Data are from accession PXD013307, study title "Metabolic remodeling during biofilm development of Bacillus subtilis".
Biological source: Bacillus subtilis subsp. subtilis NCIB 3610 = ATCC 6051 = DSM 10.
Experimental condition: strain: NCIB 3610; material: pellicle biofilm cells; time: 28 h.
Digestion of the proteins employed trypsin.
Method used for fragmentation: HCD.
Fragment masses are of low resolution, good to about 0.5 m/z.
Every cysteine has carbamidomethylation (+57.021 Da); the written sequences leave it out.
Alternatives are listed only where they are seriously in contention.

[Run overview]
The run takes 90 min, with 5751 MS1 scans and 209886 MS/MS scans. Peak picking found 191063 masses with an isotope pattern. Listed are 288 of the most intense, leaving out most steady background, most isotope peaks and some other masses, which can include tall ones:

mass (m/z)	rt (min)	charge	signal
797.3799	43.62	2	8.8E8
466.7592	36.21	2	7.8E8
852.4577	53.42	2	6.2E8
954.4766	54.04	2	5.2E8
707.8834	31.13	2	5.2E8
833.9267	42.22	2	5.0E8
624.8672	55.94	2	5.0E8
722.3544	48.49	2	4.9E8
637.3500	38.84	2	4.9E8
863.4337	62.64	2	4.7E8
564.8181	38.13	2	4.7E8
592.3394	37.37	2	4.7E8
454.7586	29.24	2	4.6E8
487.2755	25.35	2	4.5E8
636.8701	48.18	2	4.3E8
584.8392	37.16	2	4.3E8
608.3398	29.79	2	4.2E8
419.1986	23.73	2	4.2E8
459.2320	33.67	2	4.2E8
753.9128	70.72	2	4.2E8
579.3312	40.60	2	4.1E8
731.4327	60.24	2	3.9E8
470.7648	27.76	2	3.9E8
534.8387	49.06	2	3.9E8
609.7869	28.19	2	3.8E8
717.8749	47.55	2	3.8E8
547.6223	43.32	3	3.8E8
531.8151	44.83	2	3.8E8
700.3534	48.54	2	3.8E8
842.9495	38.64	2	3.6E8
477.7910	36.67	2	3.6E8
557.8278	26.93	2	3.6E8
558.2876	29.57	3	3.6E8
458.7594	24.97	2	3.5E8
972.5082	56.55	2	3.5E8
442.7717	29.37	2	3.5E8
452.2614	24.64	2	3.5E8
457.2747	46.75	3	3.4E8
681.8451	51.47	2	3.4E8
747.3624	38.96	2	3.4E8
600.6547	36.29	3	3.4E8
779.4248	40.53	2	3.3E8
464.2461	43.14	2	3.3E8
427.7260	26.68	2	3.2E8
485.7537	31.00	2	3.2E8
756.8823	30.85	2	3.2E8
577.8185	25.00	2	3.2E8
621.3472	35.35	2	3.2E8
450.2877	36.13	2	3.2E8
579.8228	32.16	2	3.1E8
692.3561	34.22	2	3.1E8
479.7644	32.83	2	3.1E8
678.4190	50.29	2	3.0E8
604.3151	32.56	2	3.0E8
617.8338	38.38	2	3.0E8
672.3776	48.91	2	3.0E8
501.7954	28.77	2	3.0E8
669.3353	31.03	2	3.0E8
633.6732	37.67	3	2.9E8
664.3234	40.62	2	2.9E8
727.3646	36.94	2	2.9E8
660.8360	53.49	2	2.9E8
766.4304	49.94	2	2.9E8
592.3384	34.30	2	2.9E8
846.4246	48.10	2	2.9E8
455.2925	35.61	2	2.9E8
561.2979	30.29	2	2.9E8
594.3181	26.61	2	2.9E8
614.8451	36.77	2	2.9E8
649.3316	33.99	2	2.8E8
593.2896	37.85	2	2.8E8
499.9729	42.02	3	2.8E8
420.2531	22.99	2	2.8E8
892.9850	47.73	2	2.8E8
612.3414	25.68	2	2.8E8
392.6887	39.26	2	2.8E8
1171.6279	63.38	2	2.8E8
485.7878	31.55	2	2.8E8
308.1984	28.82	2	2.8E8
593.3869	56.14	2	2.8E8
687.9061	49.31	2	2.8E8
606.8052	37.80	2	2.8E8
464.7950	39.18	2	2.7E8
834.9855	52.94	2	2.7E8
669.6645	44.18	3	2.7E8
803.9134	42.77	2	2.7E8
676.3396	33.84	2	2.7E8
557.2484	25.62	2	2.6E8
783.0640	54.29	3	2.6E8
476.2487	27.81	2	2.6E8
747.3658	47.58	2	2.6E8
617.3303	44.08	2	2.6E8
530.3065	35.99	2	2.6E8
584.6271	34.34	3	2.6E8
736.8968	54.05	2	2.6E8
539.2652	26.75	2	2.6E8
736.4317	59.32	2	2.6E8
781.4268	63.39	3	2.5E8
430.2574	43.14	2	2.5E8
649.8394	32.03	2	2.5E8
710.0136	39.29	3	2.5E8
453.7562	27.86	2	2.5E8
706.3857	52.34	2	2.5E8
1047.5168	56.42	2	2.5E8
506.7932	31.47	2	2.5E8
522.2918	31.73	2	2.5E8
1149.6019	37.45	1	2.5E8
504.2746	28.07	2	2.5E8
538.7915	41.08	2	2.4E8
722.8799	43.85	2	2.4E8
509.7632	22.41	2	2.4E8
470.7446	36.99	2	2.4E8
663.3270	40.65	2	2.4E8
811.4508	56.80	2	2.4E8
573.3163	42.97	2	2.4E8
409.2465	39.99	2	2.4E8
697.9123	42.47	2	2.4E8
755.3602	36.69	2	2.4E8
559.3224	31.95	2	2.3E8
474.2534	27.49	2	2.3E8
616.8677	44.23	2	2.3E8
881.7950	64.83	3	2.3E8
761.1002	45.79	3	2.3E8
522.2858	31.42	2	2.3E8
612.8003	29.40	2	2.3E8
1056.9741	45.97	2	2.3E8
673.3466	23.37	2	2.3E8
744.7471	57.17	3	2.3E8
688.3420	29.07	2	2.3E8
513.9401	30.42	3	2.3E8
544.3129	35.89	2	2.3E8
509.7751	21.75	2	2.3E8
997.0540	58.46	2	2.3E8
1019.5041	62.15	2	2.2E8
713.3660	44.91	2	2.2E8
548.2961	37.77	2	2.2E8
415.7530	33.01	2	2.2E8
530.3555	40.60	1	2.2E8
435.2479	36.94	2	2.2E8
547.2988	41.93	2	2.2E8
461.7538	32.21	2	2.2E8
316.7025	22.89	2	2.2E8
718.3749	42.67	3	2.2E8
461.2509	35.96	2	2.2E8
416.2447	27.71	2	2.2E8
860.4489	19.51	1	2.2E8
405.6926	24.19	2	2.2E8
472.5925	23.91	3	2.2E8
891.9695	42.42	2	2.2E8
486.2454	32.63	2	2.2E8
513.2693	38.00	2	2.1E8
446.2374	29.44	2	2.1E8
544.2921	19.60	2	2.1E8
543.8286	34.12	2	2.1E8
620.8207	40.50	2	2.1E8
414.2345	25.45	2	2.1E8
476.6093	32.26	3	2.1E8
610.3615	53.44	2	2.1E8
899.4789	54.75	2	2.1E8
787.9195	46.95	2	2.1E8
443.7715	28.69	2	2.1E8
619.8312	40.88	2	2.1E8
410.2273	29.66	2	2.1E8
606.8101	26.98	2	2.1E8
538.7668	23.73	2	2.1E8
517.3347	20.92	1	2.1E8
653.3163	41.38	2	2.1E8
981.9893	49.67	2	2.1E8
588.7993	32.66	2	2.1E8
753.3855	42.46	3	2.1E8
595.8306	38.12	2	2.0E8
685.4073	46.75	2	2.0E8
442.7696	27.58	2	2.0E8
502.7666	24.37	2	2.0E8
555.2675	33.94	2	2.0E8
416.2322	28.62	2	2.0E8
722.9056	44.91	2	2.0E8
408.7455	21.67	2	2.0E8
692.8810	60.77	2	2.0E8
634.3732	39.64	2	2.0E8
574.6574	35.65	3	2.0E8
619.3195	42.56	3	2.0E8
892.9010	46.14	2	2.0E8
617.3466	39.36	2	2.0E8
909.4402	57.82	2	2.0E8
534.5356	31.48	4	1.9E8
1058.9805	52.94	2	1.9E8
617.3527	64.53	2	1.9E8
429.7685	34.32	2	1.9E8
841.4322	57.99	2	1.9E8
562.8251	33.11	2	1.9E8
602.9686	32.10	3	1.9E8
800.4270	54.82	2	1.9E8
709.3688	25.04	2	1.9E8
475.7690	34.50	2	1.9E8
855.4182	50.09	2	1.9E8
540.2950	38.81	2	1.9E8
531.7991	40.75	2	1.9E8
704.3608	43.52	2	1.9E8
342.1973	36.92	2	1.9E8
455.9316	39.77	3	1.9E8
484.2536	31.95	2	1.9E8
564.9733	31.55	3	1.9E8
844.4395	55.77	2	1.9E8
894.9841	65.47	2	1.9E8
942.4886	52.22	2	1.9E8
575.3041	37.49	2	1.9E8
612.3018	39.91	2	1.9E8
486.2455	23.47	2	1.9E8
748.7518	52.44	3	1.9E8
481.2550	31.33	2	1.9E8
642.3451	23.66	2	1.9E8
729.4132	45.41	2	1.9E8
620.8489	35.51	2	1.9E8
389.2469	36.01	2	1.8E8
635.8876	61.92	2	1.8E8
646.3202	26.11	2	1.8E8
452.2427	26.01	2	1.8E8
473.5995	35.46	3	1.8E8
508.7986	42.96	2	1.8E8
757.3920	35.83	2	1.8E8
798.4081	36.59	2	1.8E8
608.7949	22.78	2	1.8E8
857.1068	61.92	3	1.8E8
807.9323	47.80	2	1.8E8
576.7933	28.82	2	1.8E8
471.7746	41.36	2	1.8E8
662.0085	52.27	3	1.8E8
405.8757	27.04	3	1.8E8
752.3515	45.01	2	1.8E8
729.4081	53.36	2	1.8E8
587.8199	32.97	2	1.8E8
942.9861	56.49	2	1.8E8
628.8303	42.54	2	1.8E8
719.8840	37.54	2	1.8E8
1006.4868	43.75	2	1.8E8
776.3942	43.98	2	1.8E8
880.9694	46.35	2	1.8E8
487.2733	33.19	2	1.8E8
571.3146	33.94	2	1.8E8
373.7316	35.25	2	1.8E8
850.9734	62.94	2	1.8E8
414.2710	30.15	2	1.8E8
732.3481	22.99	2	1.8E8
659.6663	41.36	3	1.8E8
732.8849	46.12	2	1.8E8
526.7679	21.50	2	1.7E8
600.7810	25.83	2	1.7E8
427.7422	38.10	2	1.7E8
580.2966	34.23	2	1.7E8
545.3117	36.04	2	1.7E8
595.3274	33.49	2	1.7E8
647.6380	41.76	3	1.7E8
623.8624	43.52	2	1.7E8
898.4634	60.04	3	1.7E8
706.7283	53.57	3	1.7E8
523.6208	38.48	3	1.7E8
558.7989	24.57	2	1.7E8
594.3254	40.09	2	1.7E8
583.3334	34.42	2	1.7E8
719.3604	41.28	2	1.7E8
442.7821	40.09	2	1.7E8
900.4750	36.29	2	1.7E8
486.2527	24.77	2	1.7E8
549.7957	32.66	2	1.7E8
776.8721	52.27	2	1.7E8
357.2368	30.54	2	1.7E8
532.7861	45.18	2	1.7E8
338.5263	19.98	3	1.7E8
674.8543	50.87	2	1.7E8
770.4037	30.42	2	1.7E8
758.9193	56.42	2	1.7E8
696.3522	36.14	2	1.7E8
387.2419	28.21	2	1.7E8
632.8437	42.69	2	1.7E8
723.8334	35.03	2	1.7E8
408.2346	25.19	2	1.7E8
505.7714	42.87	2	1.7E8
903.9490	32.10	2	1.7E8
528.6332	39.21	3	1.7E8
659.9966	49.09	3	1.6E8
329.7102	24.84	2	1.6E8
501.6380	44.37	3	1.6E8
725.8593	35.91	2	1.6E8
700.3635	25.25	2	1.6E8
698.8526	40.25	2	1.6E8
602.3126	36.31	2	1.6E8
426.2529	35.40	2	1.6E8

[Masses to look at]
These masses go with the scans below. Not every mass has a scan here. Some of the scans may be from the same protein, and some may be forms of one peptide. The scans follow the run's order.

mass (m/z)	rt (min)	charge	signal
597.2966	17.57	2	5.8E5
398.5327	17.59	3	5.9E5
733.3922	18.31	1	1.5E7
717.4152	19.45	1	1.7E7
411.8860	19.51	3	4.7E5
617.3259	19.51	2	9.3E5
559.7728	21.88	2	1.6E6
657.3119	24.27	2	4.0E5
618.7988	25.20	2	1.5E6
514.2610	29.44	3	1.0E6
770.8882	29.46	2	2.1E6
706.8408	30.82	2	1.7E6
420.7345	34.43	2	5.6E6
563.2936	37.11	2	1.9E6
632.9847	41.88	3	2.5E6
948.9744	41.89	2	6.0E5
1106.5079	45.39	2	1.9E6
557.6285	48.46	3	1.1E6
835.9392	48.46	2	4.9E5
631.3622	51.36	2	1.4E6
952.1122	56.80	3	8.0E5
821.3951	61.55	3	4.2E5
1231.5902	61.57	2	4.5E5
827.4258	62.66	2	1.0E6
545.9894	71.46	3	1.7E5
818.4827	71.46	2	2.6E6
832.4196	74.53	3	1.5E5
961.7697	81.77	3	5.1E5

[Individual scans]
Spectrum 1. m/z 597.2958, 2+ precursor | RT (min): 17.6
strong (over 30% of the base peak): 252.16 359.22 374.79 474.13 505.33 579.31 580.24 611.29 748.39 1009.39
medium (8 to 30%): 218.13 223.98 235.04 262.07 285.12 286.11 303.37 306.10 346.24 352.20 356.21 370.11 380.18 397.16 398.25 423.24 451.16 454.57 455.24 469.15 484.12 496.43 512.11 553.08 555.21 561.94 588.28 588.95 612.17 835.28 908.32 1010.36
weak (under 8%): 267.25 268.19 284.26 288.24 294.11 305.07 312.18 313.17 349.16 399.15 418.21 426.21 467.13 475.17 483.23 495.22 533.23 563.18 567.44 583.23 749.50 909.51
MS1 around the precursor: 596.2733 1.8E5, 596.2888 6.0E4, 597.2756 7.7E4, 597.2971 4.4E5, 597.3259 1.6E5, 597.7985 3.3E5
Identified fragments: 288.24 = y(2)+, 359.22 = y(3)+, 474.13 = y(4)+, 611.29 = y(5)+, 306.10 = y(5)++, 748.39 = y(6)+, 374.79 = y(6)++, 908.32 = y(7)+, 454.57 = y(7)++, 1009.39 = y(8)+, 505.33 = y(8)++, 561.94 = y(9)++, 286.11 = b(3)+, 583.23 = b(5)+, 835.28 = b(7)+, 555.21 = a(5)+, 588.28 = prec-H2O++, 475.17 = y(4)+ isotope, 612.17 = y(5)+ isotope, 749.50 = y(6)+ isotope, 909.51 = y(7)+ isotope, 1010.36 = y(8)+ isotope
Candidate: AITCHHDALR
Est. probability: 99%
Other possibilities: none close

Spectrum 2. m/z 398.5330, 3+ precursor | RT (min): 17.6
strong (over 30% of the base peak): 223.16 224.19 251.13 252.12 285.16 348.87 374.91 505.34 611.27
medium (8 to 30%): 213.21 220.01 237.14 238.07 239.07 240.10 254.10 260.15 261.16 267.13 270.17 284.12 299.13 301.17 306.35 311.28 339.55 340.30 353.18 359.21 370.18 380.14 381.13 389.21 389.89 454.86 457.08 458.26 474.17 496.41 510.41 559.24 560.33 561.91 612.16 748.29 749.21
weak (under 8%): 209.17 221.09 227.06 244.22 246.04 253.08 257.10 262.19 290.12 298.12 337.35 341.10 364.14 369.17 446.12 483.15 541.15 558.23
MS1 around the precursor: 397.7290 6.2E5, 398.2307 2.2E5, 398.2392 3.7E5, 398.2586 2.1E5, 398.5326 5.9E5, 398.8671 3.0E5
Same neutral mass as scan 1, at another charge and at about the same time. Recurring here: scan 1's y(3)+, y(4)+, y(5)+, y(5)++, y(6)+, y(7)++, y(8)++ and y(9)++.
Identified fragments: 359.21 = y(3)+, 474.17 = y(4)+, 611.27 = y(5)+, 306.35 = y(5)++, 748.29 = y(6)+, 454.86 = y(7)++, 505.34 = y(8)++, 561.91 = y(9)++, 446.12 = b(4)+, 510.41 = b(9)++, 270.17 = y(2)-H2O+, 374.91 = y(6)++ or y(9)+++, 612.16 = y(5)+ isotope, 749.21 = y(6)+ isotope
Candidate: AITCHHDALR
Est. probability: 99%
Other possibilities: none close

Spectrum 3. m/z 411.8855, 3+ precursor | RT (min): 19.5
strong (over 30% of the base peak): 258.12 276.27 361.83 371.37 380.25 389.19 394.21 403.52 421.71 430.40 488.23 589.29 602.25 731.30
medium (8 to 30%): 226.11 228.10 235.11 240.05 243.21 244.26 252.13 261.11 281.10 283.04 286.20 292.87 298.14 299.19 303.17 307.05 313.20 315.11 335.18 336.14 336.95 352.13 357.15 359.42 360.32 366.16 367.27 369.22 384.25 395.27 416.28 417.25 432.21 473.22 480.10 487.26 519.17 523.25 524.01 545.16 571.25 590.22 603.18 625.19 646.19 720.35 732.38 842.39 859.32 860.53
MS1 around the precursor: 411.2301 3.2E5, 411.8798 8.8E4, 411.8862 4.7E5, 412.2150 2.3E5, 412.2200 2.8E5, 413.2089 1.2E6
Identified fragments: 303.17 = y(2)+, 416.28 = y(3)+, 487.26 = y(4)+, 602.25 = y(5)+, 731.30 = y(6)+, 366.16 = y(6)++, 859.32 = y(7)+, 430.40 = y(7)++, 523.25 = y(9)++, 252.13 = b(5)++, 603.18 = y(5)+ isotope
Candidate: STSVQEDALRK
Est. probability: 99%
Other possibilities: none close

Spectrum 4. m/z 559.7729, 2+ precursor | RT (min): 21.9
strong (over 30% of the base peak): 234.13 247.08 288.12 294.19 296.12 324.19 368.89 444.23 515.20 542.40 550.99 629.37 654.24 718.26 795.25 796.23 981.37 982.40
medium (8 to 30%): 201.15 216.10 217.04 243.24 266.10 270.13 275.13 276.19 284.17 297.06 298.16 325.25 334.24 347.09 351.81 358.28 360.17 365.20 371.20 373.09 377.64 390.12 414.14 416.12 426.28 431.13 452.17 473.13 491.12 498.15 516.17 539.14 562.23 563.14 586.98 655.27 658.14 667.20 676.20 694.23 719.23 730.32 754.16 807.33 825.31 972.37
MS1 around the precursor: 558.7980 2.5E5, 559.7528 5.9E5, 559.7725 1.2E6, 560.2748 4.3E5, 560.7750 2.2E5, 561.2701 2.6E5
Identified fragments: 294.19 = y(2)+, 365.20 = y(3)+, 452.17 = y(4)+, 694.23 = y(6)+, 795.25 = y(7)+, 981.37 = y(8)+, 324.19 = b(2)+, 539.14 = b(4)+, 667.20 = b(5)+, 754.16 = b(6)+, 825.31 = b(7)+, 972.37 = b(8)+, 347.09 = y(3)-H2O+, 562.23 = y(5)-H2O+, 807.33 = b(7)-H2O+, 296.12 = a(2)+, 550.99 = prec-H2O++, 563.14 = y(5)-H2O+ isotope, 796.23 = y(7)+ isotope, 982.40 = y(8)+ isotope
Candidate: HWTNQSAFK
Est. probability: 99%
Other possibilities: none close

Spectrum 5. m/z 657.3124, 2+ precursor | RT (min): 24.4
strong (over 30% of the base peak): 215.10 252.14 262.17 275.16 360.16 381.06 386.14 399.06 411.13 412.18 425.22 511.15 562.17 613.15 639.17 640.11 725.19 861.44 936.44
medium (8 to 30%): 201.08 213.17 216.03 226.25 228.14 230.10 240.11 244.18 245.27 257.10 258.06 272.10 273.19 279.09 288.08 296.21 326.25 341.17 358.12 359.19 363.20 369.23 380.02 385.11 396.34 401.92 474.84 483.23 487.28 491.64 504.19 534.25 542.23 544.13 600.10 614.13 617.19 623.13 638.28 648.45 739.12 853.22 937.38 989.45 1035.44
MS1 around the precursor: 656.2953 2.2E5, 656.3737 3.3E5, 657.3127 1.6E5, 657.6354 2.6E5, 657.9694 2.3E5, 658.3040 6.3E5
Identified fragments: 360.16 = y(3)+, 638.28 = y(5)+, 739.12 = y(6)+, 215.10 = b(2)+, 228.14 = y(2)-H2O+, 296.21 = b(3)-H2O+, 411.13 = b(4)-NH3+, 936.44 = b(8)-H2O+, 648.45 = prec-H2O++
Candidate: LTVNM(ox)TYDNAR
Est. probability: 90%
Other possibilities: none close

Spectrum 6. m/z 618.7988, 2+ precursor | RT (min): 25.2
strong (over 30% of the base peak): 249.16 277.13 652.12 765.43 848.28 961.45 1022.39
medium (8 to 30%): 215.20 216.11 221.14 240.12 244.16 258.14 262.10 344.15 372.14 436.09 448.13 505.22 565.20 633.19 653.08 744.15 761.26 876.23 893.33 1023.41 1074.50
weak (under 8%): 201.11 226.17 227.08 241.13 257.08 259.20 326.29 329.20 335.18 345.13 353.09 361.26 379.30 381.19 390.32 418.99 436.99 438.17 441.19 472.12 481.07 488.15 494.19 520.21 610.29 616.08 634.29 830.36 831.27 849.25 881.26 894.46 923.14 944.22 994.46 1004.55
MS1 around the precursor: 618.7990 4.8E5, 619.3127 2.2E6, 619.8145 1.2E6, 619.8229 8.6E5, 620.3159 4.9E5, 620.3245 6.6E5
Identified fragments: 335.18 = y(2)+, 436.09 = y(3)+, 565.20 = y(4)+, 652.12 = y(5)+, 765.43 = y(6)+, 893.33 = y(7)+, 1022.39 = y(8)+, 215.20 = b(2)+, 344.15 = b(3)+, 472.12 = b(4)+, 436.99 = y(3)+ isotope, 653.08 = y(5)+ isotope, 894.46 = y(7)+ isotope, 1023.41 = y(8)+ isotope
Candidate: TIEQLSETCR
Est. probability: 99%
Other possibilities: none close

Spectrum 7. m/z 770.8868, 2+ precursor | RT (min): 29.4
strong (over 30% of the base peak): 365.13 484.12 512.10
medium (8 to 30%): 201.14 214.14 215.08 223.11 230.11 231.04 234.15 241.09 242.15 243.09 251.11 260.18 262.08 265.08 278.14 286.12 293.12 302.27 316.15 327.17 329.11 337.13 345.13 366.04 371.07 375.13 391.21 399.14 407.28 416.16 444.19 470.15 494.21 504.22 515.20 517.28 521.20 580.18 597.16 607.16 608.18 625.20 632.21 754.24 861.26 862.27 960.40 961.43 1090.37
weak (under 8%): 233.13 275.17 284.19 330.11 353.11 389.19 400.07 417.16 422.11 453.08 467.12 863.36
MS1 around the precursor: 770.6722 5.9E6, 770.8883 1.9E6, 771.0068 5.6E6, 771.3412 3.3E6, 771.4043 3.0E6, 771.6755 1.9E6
Identified fragments: 278.14 = y(2)+, 391.21 = y(3)+, 242.15 = b(2)+, 329.11 = b(3)+, 444.19 = b(4)+, 512.10 = b(9)++, 260.18 = y(2)-H2O+, 214.14 = a(2)+, 416.16 = a(4)+, 607.16 = b(5)+ or y(10)++
Candidate: KLSDYAESQQLMK
Est. probability: 90%
Other possibilities: none close

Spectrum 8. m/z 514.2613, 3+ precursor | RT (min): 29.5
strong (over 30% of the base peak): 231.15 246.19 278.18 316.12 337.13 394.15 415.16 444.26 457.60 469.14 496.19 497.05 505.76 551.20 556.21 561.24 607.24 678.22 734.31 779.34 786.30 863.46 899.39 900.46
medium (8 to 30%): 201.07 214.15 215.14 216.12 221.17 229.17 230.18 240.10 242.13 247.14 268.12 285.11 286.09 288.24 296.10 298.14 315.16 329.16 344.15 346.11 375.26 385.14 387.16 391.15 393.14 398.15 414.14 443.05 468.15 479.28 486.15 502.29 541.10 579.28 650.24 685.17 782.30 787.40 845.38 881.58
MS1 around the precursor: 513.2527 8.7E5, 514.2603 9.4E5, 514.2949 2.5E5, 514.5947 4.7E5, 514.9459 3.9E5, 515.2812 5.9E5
The same neutral mass as scan 7, at another charge and at about the same time. The peaks in common include scan 7's b(2)+, b(3)+, b(4)+, y(2)+ and y(3)+.
Identified fragments: 278.18 = y(2)+, 391.15 = y(3)+, 734.31 = y(6)+, 863.46 = y(7)+, 468.15 = y(8)++, 650.24 = y(11)++, 242.13 = b(2)+, 329.16 = b(3)+, 444.26 = b(4)+, 678.22 = b(6)+, 502.29 = y(4)-NH3+, 214.15 = a(2)+, 607.24 = b(5)+ or y(10)++
Candidate: KLSDYAESQQLMK
Est. probability: 99%
Other possibilities: none close

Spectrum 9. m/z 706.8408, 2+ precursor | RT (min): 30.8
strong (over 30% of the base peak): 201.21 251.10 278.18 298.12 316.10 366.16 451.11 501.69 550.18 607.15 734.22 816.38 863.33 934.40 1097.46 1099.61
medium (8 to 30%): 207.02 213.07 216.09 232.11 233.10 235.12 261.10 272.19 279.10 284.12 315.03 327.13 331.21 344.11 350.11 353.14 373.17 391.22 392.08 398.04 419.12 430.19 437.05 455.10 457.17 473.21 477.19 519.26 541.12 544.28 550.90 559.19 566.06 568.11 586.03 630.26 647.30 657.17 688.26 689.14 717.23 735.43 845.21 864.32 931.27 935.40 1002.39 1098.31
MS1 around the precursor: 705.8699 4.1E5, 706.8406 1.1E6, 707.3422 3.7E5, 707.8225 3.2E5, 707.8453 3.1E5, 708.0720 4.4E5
Compared with scan 7, the neutral mass is about 128.09 Da lighter. Recurring here: scan 7's y(2)+ and y(3)+. Shifted by that mass: scan 7's b(3)+ to 201.21 (b(2)+ here), b(4)+ to 316.10 (b(3)+ here).
Identified fragments: 278.18 = y(2)+, 391.22 = y(3)+, 519.26 = y(4)+, 647.30 = y(5)+, 734.22 = y(6)+, 863.33 = y(7)+, 934.40 = y(8)+, 1097.46 = y(9)+, 607.15 = y(10)++, 201.21 = b(2)+, 316.10 = b(3)+, 550.18 = b(5)+, 261.10 = y(2)-NH3+, 373.17 = y(3)-H2O+, 630.26 = y(5)-NH3+, 298.12 = b(3)-H2O+, 864.32 = y(7)+ isotope, 935.40 = y(8)+ isotope, 1098.31 = y(9)+ isotope
Candidate: LSDYAESQQLMK
Est. probability: 99%
Other possibilities: none close

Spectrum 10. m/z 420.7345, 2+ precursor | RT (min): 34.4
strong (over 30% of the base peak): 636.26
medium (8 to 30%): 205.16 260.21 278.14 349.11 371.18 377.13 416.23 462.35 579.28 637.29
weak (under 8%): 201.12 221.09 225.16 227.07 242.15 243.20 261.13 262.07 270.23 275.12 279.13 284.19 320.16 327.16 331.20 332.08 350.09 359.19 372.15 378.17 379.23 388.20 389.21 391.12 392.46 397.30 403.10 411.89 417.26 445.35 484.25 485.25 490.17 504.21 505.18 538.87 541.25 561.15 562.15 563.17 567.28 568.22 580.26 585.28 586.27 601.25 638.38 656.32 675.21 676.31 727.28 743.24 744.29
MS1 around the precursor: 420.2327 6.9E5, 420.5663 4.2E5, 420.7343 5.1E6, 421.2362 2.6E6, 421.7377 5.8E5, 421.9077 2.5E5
Identified fragments: 260.21 = y(2)+, 359.19 = y(3)+, 416.23 = y(4)+, 579.28 = y(5)+, 636.26 = y(6)+, 205.16 = b(2)+, 262.07 = b(3)+, 242.15 = y(2)-H2O+, 563.17 = b(6)-H2O+, 417.26 = y(4)+ isotope, 580.26 = y(5)+ isotope, 637.29 = y(6)+ isotope
Candidate: GFGYGVIK
Est. probability: 50%
Other possibilities: GFGYGVLK [50%]
These differ only by I and L, which have the same mass.

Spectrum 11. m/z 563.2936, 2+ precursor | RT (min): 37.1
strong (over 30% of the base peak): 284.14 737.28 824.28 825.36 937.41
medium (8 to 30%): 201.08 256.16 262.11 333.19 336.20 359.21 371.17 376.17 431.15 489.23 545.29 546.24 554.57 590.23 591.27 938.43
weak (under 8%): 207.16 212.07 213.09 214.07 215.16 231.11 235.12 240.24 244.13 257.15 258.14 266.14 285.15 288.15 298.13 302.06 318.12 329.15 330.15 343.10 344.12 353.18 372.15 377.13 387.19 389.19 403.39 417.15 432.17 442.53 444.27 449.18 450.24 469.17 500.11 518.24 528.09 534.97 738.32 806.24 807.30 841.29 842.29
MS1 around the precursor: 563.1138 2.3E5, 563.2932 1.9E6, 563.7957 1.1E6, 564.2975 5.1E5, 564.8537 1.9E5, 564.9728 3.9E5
Identified fragments: 262.11 = y(2)+, 376.17 = y(3)+, 489.23 = y(4)+, 590.23 = y(5)+, 737.28 = y(6)+, 824.28 = y(7)+, 937.41 = y(8)+, 469.17 = y(8)++, 302.06 = b(3)+, 389.19 = b(4)+, 244.13 = y(2)-H2O+, 806.24 = y(7)-H2O+, 284.14 = b(3)-H2O+, 371.17 = b(4)-H2O+, 518.24 = b(5)-H2O+, 377.13 = y(3)+ isotope, 591.27 = y(5)+ isotope, 738.32 = y(6)+ isotope, 825.36 = y(7)+ isotope, 938.43 = y(8)+ isotope
Candidate: STISFTLNDK
Est. probability: 99%
Other possibilities: none close

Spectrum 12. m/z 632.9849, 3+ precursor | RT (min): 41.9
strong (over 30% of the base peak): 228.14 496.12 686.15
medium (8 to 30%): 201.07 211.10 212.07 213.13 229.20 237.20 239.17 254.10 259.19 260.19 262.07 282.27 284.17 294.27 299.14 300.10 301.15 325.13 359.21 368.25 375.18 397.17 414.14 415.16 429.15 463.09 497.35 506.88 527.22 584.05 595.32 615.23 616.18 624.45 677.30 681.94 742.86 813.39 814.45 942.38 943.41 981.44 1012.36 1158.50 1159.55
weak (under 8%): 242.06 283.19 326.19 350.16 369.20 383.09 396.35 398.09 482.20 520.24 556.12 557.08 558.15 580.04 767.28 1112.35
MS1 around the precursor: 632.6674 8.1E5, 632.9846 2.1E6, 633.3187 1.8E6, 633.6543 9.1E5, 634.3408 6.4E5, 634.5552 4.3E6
Identified fragments: 260.19 = y(2)+, 359.21 = y(3)+, 496.12 = y(4)+, 595.32 = y(5)+, 813.39 = y(7)+, 942.38 = y(8)+, 1158.50 = y(10)+, 580.04 = y(10)++, 686.15 = y(12)++, 742.86 = y(13)++, 228.14 = b(2)+, 299.14 = b(3)+, 414.14 = b(4)+, 527.22 = b(5)+, 242.06 = y(2)-H2O+, 814.45 = y(7)+ isotope, 1159.55 = y(10)+ isotope
Candidate: LNADLPDSEESMVHVLK
Est. probability: 99%
Other possibilities: none close

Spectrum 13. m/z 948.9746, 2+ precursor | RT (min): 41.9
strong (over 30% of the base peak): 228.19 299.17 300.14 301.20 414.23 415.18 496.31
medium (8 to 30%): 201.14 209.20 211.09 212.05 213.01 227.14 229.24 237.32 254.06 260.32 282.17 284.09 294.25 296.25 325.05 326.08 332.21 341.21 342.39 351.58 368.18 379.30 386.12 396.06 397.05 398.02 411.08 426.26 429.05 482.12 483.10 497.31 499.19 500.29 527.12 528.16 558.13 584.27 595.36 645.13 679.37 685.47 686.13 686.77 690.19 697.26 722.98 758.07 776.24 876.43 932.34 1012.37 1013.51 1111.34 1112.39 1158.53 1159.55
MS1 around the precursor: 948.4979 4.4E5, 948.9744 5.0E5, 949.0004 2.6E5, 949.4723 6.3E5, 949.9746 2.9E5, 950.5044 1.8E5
The same neutral mass as scan 12, in a different charge state and at about the same time. Shared peaks include scan 12's b(2)+, b(3)+, b(4)+, y(2)+, y(4)+, y(5)+ and y(10)+.
Identified fragments: 260.32 = y(2)+, 496.31 = y(4)+, 595.36 = y(5)+, 1158.53 = y(10)+, 228.19 = b(2)+, 299.17 = b(3)+, 414.23 = b(4)+, 211.09 = b(2)-NH3+, 282.17 = b(3)-NH3+, 386.12 = a(4)+, 415.18 = b(4)+ isotope
Candidate: LNADLPDSEESMVHVLK
Est. probability: 99%
Other possibilities: none close

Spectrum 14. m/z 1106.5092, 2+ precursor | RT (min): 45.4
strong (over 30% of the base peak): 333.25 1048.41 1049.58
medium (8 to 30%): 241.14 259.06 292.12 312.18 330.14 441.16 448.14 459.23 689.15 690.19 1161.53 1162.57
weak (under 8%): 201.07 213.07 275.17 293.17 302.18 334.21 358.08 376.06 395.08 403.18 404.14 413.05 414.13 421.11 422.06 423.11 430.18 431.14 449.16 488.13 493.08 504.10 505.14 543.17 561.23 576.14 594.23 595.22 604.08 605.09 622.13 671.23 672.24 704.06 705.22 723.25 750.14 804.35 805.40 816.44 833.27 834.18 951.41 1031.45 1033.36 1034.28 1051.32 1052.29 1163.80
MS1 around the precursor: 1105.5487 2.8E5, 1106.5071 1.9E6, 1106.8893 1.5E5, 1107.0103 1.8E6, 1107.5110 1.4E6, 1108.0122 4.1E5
Identified fragments: 333.25 = y(3)+, 448.14 = y(4)+, 561.23 = y(5)+, 689.15 = y(6)+, 804.35 = y(7)+, 951.41 = y(8)+, 1048.41 = y(9)+, 1161.53 = y(10)+, 201.07 = b(2)+, 330.14 = b(3)+, 459.23 = b(4)+, 622.13 = b(5)+, 750.14 = b(6)+, 1051.32 = b(9)+, 259.06 = y(2)-NH3+, 430.18 = y(4)-H2O+, 543.17 = y(5)-H2O+, 671.23 = y(6)-H2O+, 1031.45 = y(9)-NH3+, 312.18 = b(3)-H2O+, 441.16 = b(4)-H2O+, 604.08 = b(5)-H2O+, 833.27 = b(7)-H2O+, 1033.36 = b(9)-H2O+, 302.18 = a(3)+, 594.23 = a(5)+, 449.16 = y(4)+ isotope, 605.09 = b(5)-H2O+ isotope, 690.19 = y(6)+ isotope, 805.40 = y(7)+ isotope
Candidate: EAEEYQTEALPFDQIDGTR
Est. probability: 99%
Other possibilities: none close

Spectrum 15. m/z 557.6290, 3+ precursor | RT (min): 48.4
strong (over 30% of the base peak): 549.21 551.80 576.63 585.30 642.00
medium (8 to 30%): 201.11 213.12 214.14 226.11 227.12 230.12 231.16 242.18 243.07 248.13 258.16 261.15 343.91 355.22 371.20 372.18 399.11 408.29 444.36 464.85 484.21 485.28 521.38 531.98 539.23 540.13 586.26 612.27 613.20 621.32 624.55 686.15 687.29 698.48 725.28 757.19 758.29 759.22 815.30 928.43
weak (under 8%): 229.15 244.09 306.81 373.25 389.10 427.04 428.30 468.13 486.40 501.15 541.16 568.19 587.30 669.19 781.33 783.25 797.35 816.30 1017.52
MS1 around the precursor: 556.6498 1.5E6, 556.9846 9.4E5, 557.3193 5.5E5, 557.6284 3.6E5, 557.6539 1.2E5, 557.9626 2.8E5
Identified fragments: 261.15 = y(2)+, 549.21 = y(4)+, 686.15 = y(5)+, 343.91 = y(5)++, 815.30 = y(6)+, 408.29 = y(6)++, 928.43 = y(7)+, 464.85 = y(7)++, 521.38 = y(8)++, 585.30 = y(9)++, 698.48 = y(11)++, 669.19 = y(5)-NH3+, 797.35 = y(6)-H2O+, 258.16 = b(2)-H2O+, 612.27 = b(5)-H2O+, 248.13 = a(2)+, 371.20 = b(3)-H2O+ or y(3)-H2O+, 484.21 = b(4)-H2O+ or b(8)-H2O++, 642.00 = y(10)++ or b(10)++, 551.80 = prec-H2O+++, 613.20 = b(5)-H2O+ isotope, 687.29 = y(5)+ isotope, 816.30 = y(6)+ isotope
Candidate: QFLLQLIEHCQNK
Est. probability: 99%
Other possibilities: none close

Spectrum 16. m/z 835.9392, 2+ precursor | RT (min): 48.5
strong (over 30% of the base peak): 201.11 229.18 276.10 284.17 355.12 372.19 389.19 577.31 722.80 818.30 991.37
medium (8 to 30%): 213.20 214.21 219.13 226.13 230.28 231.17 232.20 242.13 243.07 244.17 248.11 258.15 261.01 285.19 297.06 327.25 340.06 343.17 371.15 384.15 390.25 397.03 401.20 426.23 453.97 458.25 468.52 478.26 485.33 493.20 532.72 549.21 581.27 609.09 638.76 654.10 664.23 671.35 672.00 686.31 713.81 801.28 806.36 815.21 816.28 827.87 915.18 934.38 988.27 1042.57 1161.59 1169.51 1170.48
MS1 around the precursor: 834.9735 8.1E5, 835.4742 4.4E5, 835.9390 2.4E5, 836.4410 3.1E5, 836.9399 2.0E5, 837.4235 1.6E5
Same neutral mass as scan 15, at another charge and at about the same time. Shared peaks include that scan's y(2)+, y(4)+, y(5)+ and y(6)+.
Identified fragments: 261.01 = y(2)+, 549.21 = y(4)+, 686.31 = y(5)+, 815.21 = y(6)+, 1169.51 = y(9)+, 276.10 = b(2)+, 244.17 = y(2)-NH3+, 258.15 = b(2)-H2O+, 485.33 = b(4)-NH3+, 248.11 = a(2)+, 371.15 = b(3)-H2O+ or y(3)-H2O+, 372.19 = b(3)-NH3+ or y(3)-NH3+, 389.19 = y(3)+ or b(3)+, 816.28 = y(6)+ isotope
Candidate: QFLLQLIEHCQNK
Est. probability: 99%
Other possibilities: none close

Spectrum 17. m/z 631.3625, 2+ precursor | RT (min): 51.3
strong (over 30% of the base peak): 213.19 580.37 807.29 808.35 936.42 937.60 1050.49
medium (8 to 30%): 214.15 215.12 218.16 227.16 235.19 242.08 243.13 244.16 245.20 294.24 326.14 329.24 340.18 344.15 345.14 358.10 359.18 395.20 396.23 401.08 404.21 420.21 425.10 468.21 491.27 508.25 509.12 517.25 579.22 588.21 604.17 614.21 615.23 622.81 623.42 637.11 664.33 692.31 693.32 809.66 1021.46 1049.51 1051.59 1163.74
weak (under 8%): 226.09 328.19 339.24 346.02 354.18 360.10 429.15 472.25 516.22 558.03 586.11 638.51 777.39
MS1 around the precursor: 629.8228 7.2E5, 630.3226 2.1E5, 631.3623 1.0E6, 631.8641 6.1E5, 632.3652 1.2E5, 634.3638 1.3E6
Identified fragments: 395.20 = y(3)+, 508.25 = y(4)+, 579.22 = y(5)+, 692.31 = y(6)+, 807.29 = y(7)+, 404.21 = y(7)++, 936.42 = y(8)+, 1049.51 = y(9)+, 213.19 = b(2)+, 326.14 = b(3)+, 516.22 = y(9)-H2O++
Candidate: VLLEDLALGYR
Est. probability: 99%
Other possibilities: none close

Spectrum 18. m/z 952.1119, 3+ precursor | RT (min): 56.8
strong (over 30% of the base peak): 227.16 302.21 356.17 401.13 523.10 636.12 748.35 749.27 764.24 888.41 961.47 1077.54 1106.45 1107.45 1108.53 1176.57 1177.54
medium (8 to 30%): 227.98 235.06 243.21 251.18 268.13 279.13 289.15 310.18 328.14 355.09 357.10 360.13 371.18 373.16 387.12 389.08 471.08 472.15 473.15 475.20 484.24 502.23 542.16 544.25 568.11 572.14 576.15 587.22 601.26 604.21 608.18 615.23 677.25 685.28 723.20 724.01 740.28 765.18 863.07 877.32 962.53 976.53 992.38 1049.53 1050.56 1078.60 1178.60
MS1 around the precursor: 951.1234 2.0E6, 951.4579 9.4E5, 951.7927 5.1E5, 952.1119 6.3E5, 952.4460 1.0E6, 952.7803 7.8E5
Identified fragments: 289.15 = y(2)+, 475.20 = y(3)+, 576.15 = y(4)+, 677.25 = y(5)+, 764.24 = y(6)+, 877.32 = y(7)+, 992.38 = y(8)+, 1049.53 = y(9)+, 1106.45 = y(10)+, 723.20 = y(14)++, 302.21 = b(3)+, 401.13 = b(4)+, 1176.57 = b(11)+, 765.18 = y(6)+ isotope, 1050.56 = y(9)+ isotope, 1107.45 = y(10)+ isotope
Candidate: TAEVPEEDAFSFSPLGAGGDISTTWNR
Est. probability: 99%
Other possibilities: none close

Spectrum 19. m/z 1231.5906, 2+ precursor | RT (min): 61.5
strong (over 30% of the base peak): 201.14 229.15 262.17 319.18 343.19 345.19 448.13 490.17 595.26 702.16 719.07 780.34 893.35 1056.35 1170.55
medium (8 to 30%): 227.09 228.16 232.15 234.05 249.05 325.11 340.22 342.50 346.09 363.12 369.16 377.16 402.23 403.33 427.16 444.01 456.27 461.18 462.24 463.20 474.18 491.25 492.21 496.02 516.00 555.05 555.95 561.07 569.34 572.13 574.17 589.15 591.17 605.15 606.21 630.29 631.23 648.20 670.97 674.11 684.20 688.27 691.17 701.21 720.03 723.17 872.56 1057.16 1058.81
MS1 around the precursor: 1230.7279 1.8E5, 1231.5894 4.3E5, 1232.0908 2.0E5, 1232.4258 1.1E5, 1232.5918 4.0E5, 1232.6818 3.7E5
Identified fragments: 232.15 = y(2)+, 319.18 = y(3)+, 448.13 = y(4)+, 595.26 = y(5)+, 723.17 = y(6)+, 780.34 = y(7)+, 893.35 = y(8)+, 1056.35 = y(9)+, 1170.55 = y(10)+, 872.56 = y(15)++, 229.15 = b(2)+, 343.19 = b(3)+, 490.17 = b(4)+, 591.17 = b(5)+, 648.20 = b(6)+, 719.07 = b(7)+, 325.11 = b(3)-H2O+, 574.17 = b(5)-NH3+, 630.29 = b(6)-H2O+, 701.21 = b(7)-H2O+, 201.14 = a(2)+, 462.24 = a(4)+, 720.03 = b(7)+ isotope, 1057.16 = y(9)+ isotope
Candidate: DINFTGAPEISFNYLGQFESGR
Est. probability: 99%
Other possibilities: none close

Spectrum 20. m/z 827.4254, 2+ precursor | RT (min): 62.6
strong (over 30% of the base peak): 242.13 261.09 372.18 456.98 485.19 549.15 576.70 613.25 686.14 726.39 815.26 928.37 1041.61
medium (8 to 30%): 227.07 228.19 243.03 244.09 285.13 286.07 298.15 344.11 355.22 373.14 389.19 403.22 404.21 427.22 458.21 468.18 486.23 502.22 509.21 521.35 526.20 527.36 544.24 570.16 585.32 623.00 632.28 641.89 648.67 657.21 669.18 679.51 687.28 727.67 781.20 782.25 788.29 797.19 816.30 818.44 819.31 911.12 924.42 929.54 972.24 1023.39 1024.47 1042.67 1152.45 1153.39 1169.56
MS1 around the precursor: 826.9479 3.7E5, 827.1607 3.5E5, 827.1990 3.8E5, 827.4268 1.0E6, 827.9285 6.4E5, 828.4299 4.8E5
Relative to scan 16, this peptide measures about 17.03 Da lighter. Shared peaks include that scan's y(2)+, y(4)+, y(5)+, y(6)+ and y(9)+.
Identified fragments: 261.09 = y(2)+, 389.19 = y(3)+, 549.15 = y(4)+, 686.14 = y(5)+, 815.26 = y(6)+, 928.37 = y(7)+, 1041.61 = y(8)+, 521.35 = y(8)++, 1169.56 = y(9)+, 641.89 = y(10)++, 372.18 = b(3)+, 485.19 = b(4)+, 613.25 = b(5)+, 726.39 = b(6)+, 244.09 = y(2)-NH3+, 669.18 = y(5)-NH3+, 1024.47 = y(8)-NH3+, 1152.45 = y(9)-NH3+, 468.18 = b(4)-NH3+, 344.11 = a(3)+, 585.32 = a(5)+ or y(9)++, 818.44 = prec-H2O++, 373.14 = b(3)+ isotope, 486.23 = b(4)+ isotope, 687.28 = y(5)+ isotope, 816.30 = y(6)+ isotope, 929.54 = y(7)+ isotope, 1042.67 = y(8)+ isotope, 1153.39 = y(9)-NH3+ isotope
Candidate: (pyro)-QFLLQLIEHCQNK
Est. probability: 99%
Other possibilities: none close

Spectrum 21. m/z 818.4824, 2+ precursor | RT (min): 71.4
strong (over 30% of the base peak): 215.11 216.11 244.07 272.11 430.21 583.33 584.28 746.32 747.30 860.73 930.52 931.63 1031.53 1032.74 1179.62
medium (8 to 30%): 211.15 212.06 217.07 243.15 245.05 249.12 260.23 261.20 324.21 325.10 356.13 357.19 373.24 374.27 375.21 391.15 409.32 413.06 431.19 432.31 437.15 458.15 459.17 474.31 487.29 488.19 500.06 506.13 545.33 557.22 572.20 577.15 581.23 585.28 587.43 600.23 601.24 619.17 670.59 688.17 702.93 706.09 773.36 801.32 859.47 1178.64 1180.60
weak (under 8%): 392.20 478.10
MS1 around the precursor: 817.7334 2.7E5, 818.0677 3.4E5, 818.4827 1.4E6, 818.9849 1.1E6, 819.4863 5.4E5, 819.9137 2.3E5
Identified fragments: 260.23 = y(2)+, 373.24 = y(3)+, 583.33 = y(5)+, 746.32 = y(6)+, 859.47 = y(7)+, 930.52 = y(8)+, 1031.53 = y(9)+, 1178.64 = y(10)+, 215.11 = b(2)+, 272.11 = b(3)+, 458.15 = b(4)+, 356.13 = y(3)-NH3+, 688.17 = b(6)-H2O+, 244.07 = a(3)+, 577.15 = a(5)+, 430.21 = y(7)++ or a(4)+
Candidate: TIGWFTAIYPLLIK
Est. probability: 99%
Other possibilities: none close

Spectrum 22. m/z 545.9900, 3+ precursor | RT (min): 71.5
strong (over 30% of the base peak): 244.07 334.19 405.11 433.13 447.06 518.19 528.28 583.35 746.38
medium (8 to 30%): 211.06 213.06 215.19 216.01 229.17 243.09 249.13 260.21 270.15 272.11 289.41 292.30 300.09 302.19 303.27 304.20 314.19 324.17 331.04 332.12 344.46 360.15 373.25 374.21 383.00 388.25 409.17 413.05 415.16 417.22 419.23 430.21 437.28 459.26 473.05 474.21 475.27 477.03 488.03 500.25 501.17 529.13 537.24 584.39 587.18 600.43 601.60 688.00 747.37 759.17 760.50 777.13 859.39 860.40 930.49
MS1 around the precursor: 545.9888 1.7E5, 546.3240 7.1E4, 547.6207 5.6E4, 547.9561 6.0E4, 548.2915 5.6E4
The same neutral mass as scan 21, in a different charge state and at about the same time. The peaks in common include scan 21's b(2)+, b(3)+, y(2)+, y(3)+, y(5)+, y(6)+, y(7)+ and y(8)+.
Identified fragments: 260.21 = y(2)+, 373.25 = y(3)+, 583.35 = y(5)+, 746.38 = y(6)+, 859.39 = y(7)+, 930.49 = y(8)+, 215.19 = b(2)+, 272.11 = b(3)+, 587.18 = b(5)-H2O+, 518.19 = b(9)-H2O++, 244.07 = a(3)+, 430.21 = y(7)++ or a(4)+, 584.39 = y(5)+ isotope, 747.37 = y(6)+ isotope, 860.40 = y(7)+ isotope
Candidate: TIGWFTAIYPLLIK
Est. probability: 99%
Other possibilities: none close

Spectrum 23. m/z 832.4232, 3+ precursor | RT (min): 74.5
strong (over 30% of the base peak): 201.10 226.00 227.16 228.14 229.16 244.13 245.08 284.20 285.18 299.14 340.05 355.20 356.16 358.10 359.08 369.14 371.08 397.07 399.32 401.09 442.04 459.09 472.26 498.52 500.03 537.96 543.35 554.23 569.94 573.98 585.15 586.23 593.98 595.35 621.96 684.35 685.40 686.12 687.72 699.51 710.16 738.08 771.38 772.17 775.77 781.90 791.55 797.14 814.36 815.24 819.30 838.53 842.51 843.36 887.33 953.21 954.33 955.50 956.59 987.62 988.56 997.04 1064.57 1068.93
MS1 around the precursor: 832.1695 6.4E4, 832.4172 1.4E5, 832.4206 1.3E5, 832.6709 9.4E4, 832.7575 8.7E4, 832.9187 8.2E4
Identified fragments: 359.08 = y(3)+, 472.26 = y(4)+, 585.15 = y(5)+, 684.35 = y(6)+, 771.38 = y(7)+, 842.51 = y(8)+, 955.50 = y(9)+, 459.09 = b(5)+, 1068.93 = b(20)++, 956.59 = y(9)+ isotope
Candidate: DANSAYNTDTQDMLLASVILALR
Est. probability: 99%
Other possibilities: none close

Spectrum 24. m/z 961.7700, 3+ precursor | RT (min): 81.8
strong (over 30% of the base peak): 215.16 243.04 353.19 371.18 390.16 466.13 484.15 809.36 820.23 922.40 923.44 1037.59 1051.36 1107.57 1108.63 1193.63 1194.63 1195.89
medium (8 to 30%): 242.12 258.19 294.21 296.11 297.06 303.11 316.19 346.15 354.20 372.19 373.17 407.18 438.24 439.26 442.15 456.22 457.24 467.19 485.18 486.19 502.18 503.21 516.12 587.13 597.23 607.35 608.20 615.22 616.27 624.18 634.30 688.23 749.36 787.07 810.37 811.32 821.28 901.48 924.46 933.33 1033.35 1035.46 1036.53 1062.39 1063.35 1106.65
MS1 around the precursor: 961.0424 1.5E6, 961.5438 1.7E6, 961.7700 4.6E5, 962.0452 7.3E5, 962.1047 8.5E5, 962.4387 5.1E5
Identified fragments: 303.11 = y(2)+, 390.16 = y(3)+, 503.21 = y(4)+, 634.30 = y(5)+, 749.36 = y(6)+, 820.23 = y(7)+, 933.33 = y(8)+, 1062.39 = y(9)+, 215.16 = b(2)+, 922.40 = b(8)+, 1051.36 = b(9)+, 1033.35 = b(9)-H2O+, 821.28 = y(7)+ isotope, 1063.35 = y(9)+ isotope
Candidate: TISDFDDQELTEDALQEIADMLSFH
Est. probability: 99%
Other possibilities: none close

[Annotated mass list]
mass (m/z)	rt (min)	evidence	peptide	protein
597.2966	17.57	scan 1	AITCHHDALR	ppsD
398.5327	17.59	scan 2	AITCHHDALR	ppsD
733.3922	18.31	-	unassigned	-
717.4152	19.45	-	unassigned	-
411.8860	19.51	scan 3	STSVQEDALRK	ppsD
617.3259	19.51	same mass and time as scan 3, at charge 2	STSVQEDALRK	ppsD
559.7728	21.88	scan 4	HWTNQSAFK	ppsD
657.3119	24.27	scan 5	LTVNM(ox)TYDNAR	ppsD
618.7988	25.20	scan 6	TIEQLSETCR	ppsD
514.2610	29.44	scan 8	KLSDYAESQQLMK	ppsD
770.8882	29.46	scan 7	KLSDYAESQQLMK	ppsD
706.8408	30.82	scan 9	LSDYAESQQLMK	ppsD
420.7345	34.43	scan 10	GFGYGVIK (I or L uncertain)	ppsD
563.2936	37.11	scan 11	STISFTLNDK	ppsD
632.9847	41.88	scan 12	LNADLPDSEESMVHVLK	ppsD
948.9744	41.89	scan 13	LNADLPDSEESMVHVLK	ppsD
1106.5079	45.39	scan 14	EAEEYQTEALPFDQIDGTR	ppsD
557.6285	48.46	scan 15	QFLLQLIEHCQNK	ppsD
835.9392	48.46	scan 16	QFLLQLIEHCQNK	ppsD
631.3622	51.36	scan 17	VLLEDLALGYR	ppsD
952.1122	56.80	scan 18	TAEVPEEDAFSFSPLGAGGDISTTWNR	ppsD
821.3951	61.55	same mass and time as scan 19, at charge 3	DINFTGAPEISFNYLGQFESGR	ppsD
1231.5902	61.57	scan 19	DINFTGAPEISFNYLGQFESGR	ppsD
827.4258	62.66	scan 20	(pyro)-QFLLQLIEHCQNK	ppsD
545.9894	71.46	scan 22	TIGWFTAIYPLLIK	ppsD
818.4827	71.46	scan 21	TIGWFTAIYPLLIK	ppsD
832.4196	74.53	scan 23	DANSAYNTDTQDMLLASVILALR	ppsD
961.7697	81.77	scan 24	TISDFDDQELTEDALQEIADMLSFH	ppsD

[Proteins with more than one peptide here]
- Scans 1, 2, 3, 4, 5, 6, 7, 8, 9, 10, 11, 12, 13, 14, 15, 16, 17, 18, 19, 20, 21, 22, 23 and 24: 18 peptides of Plipastatin synthase subunit D (ppsD, P94459). These scans cover residues 3149-3159, 3163-3172, 3269-3279, 3302-3314, 3321-3339, 3346-3355, 3363-3394, 3414-3444, 3457-3464, 3473-3521, 3536-3546, 3551-3573 and 3579-3603 of its 3603 residues.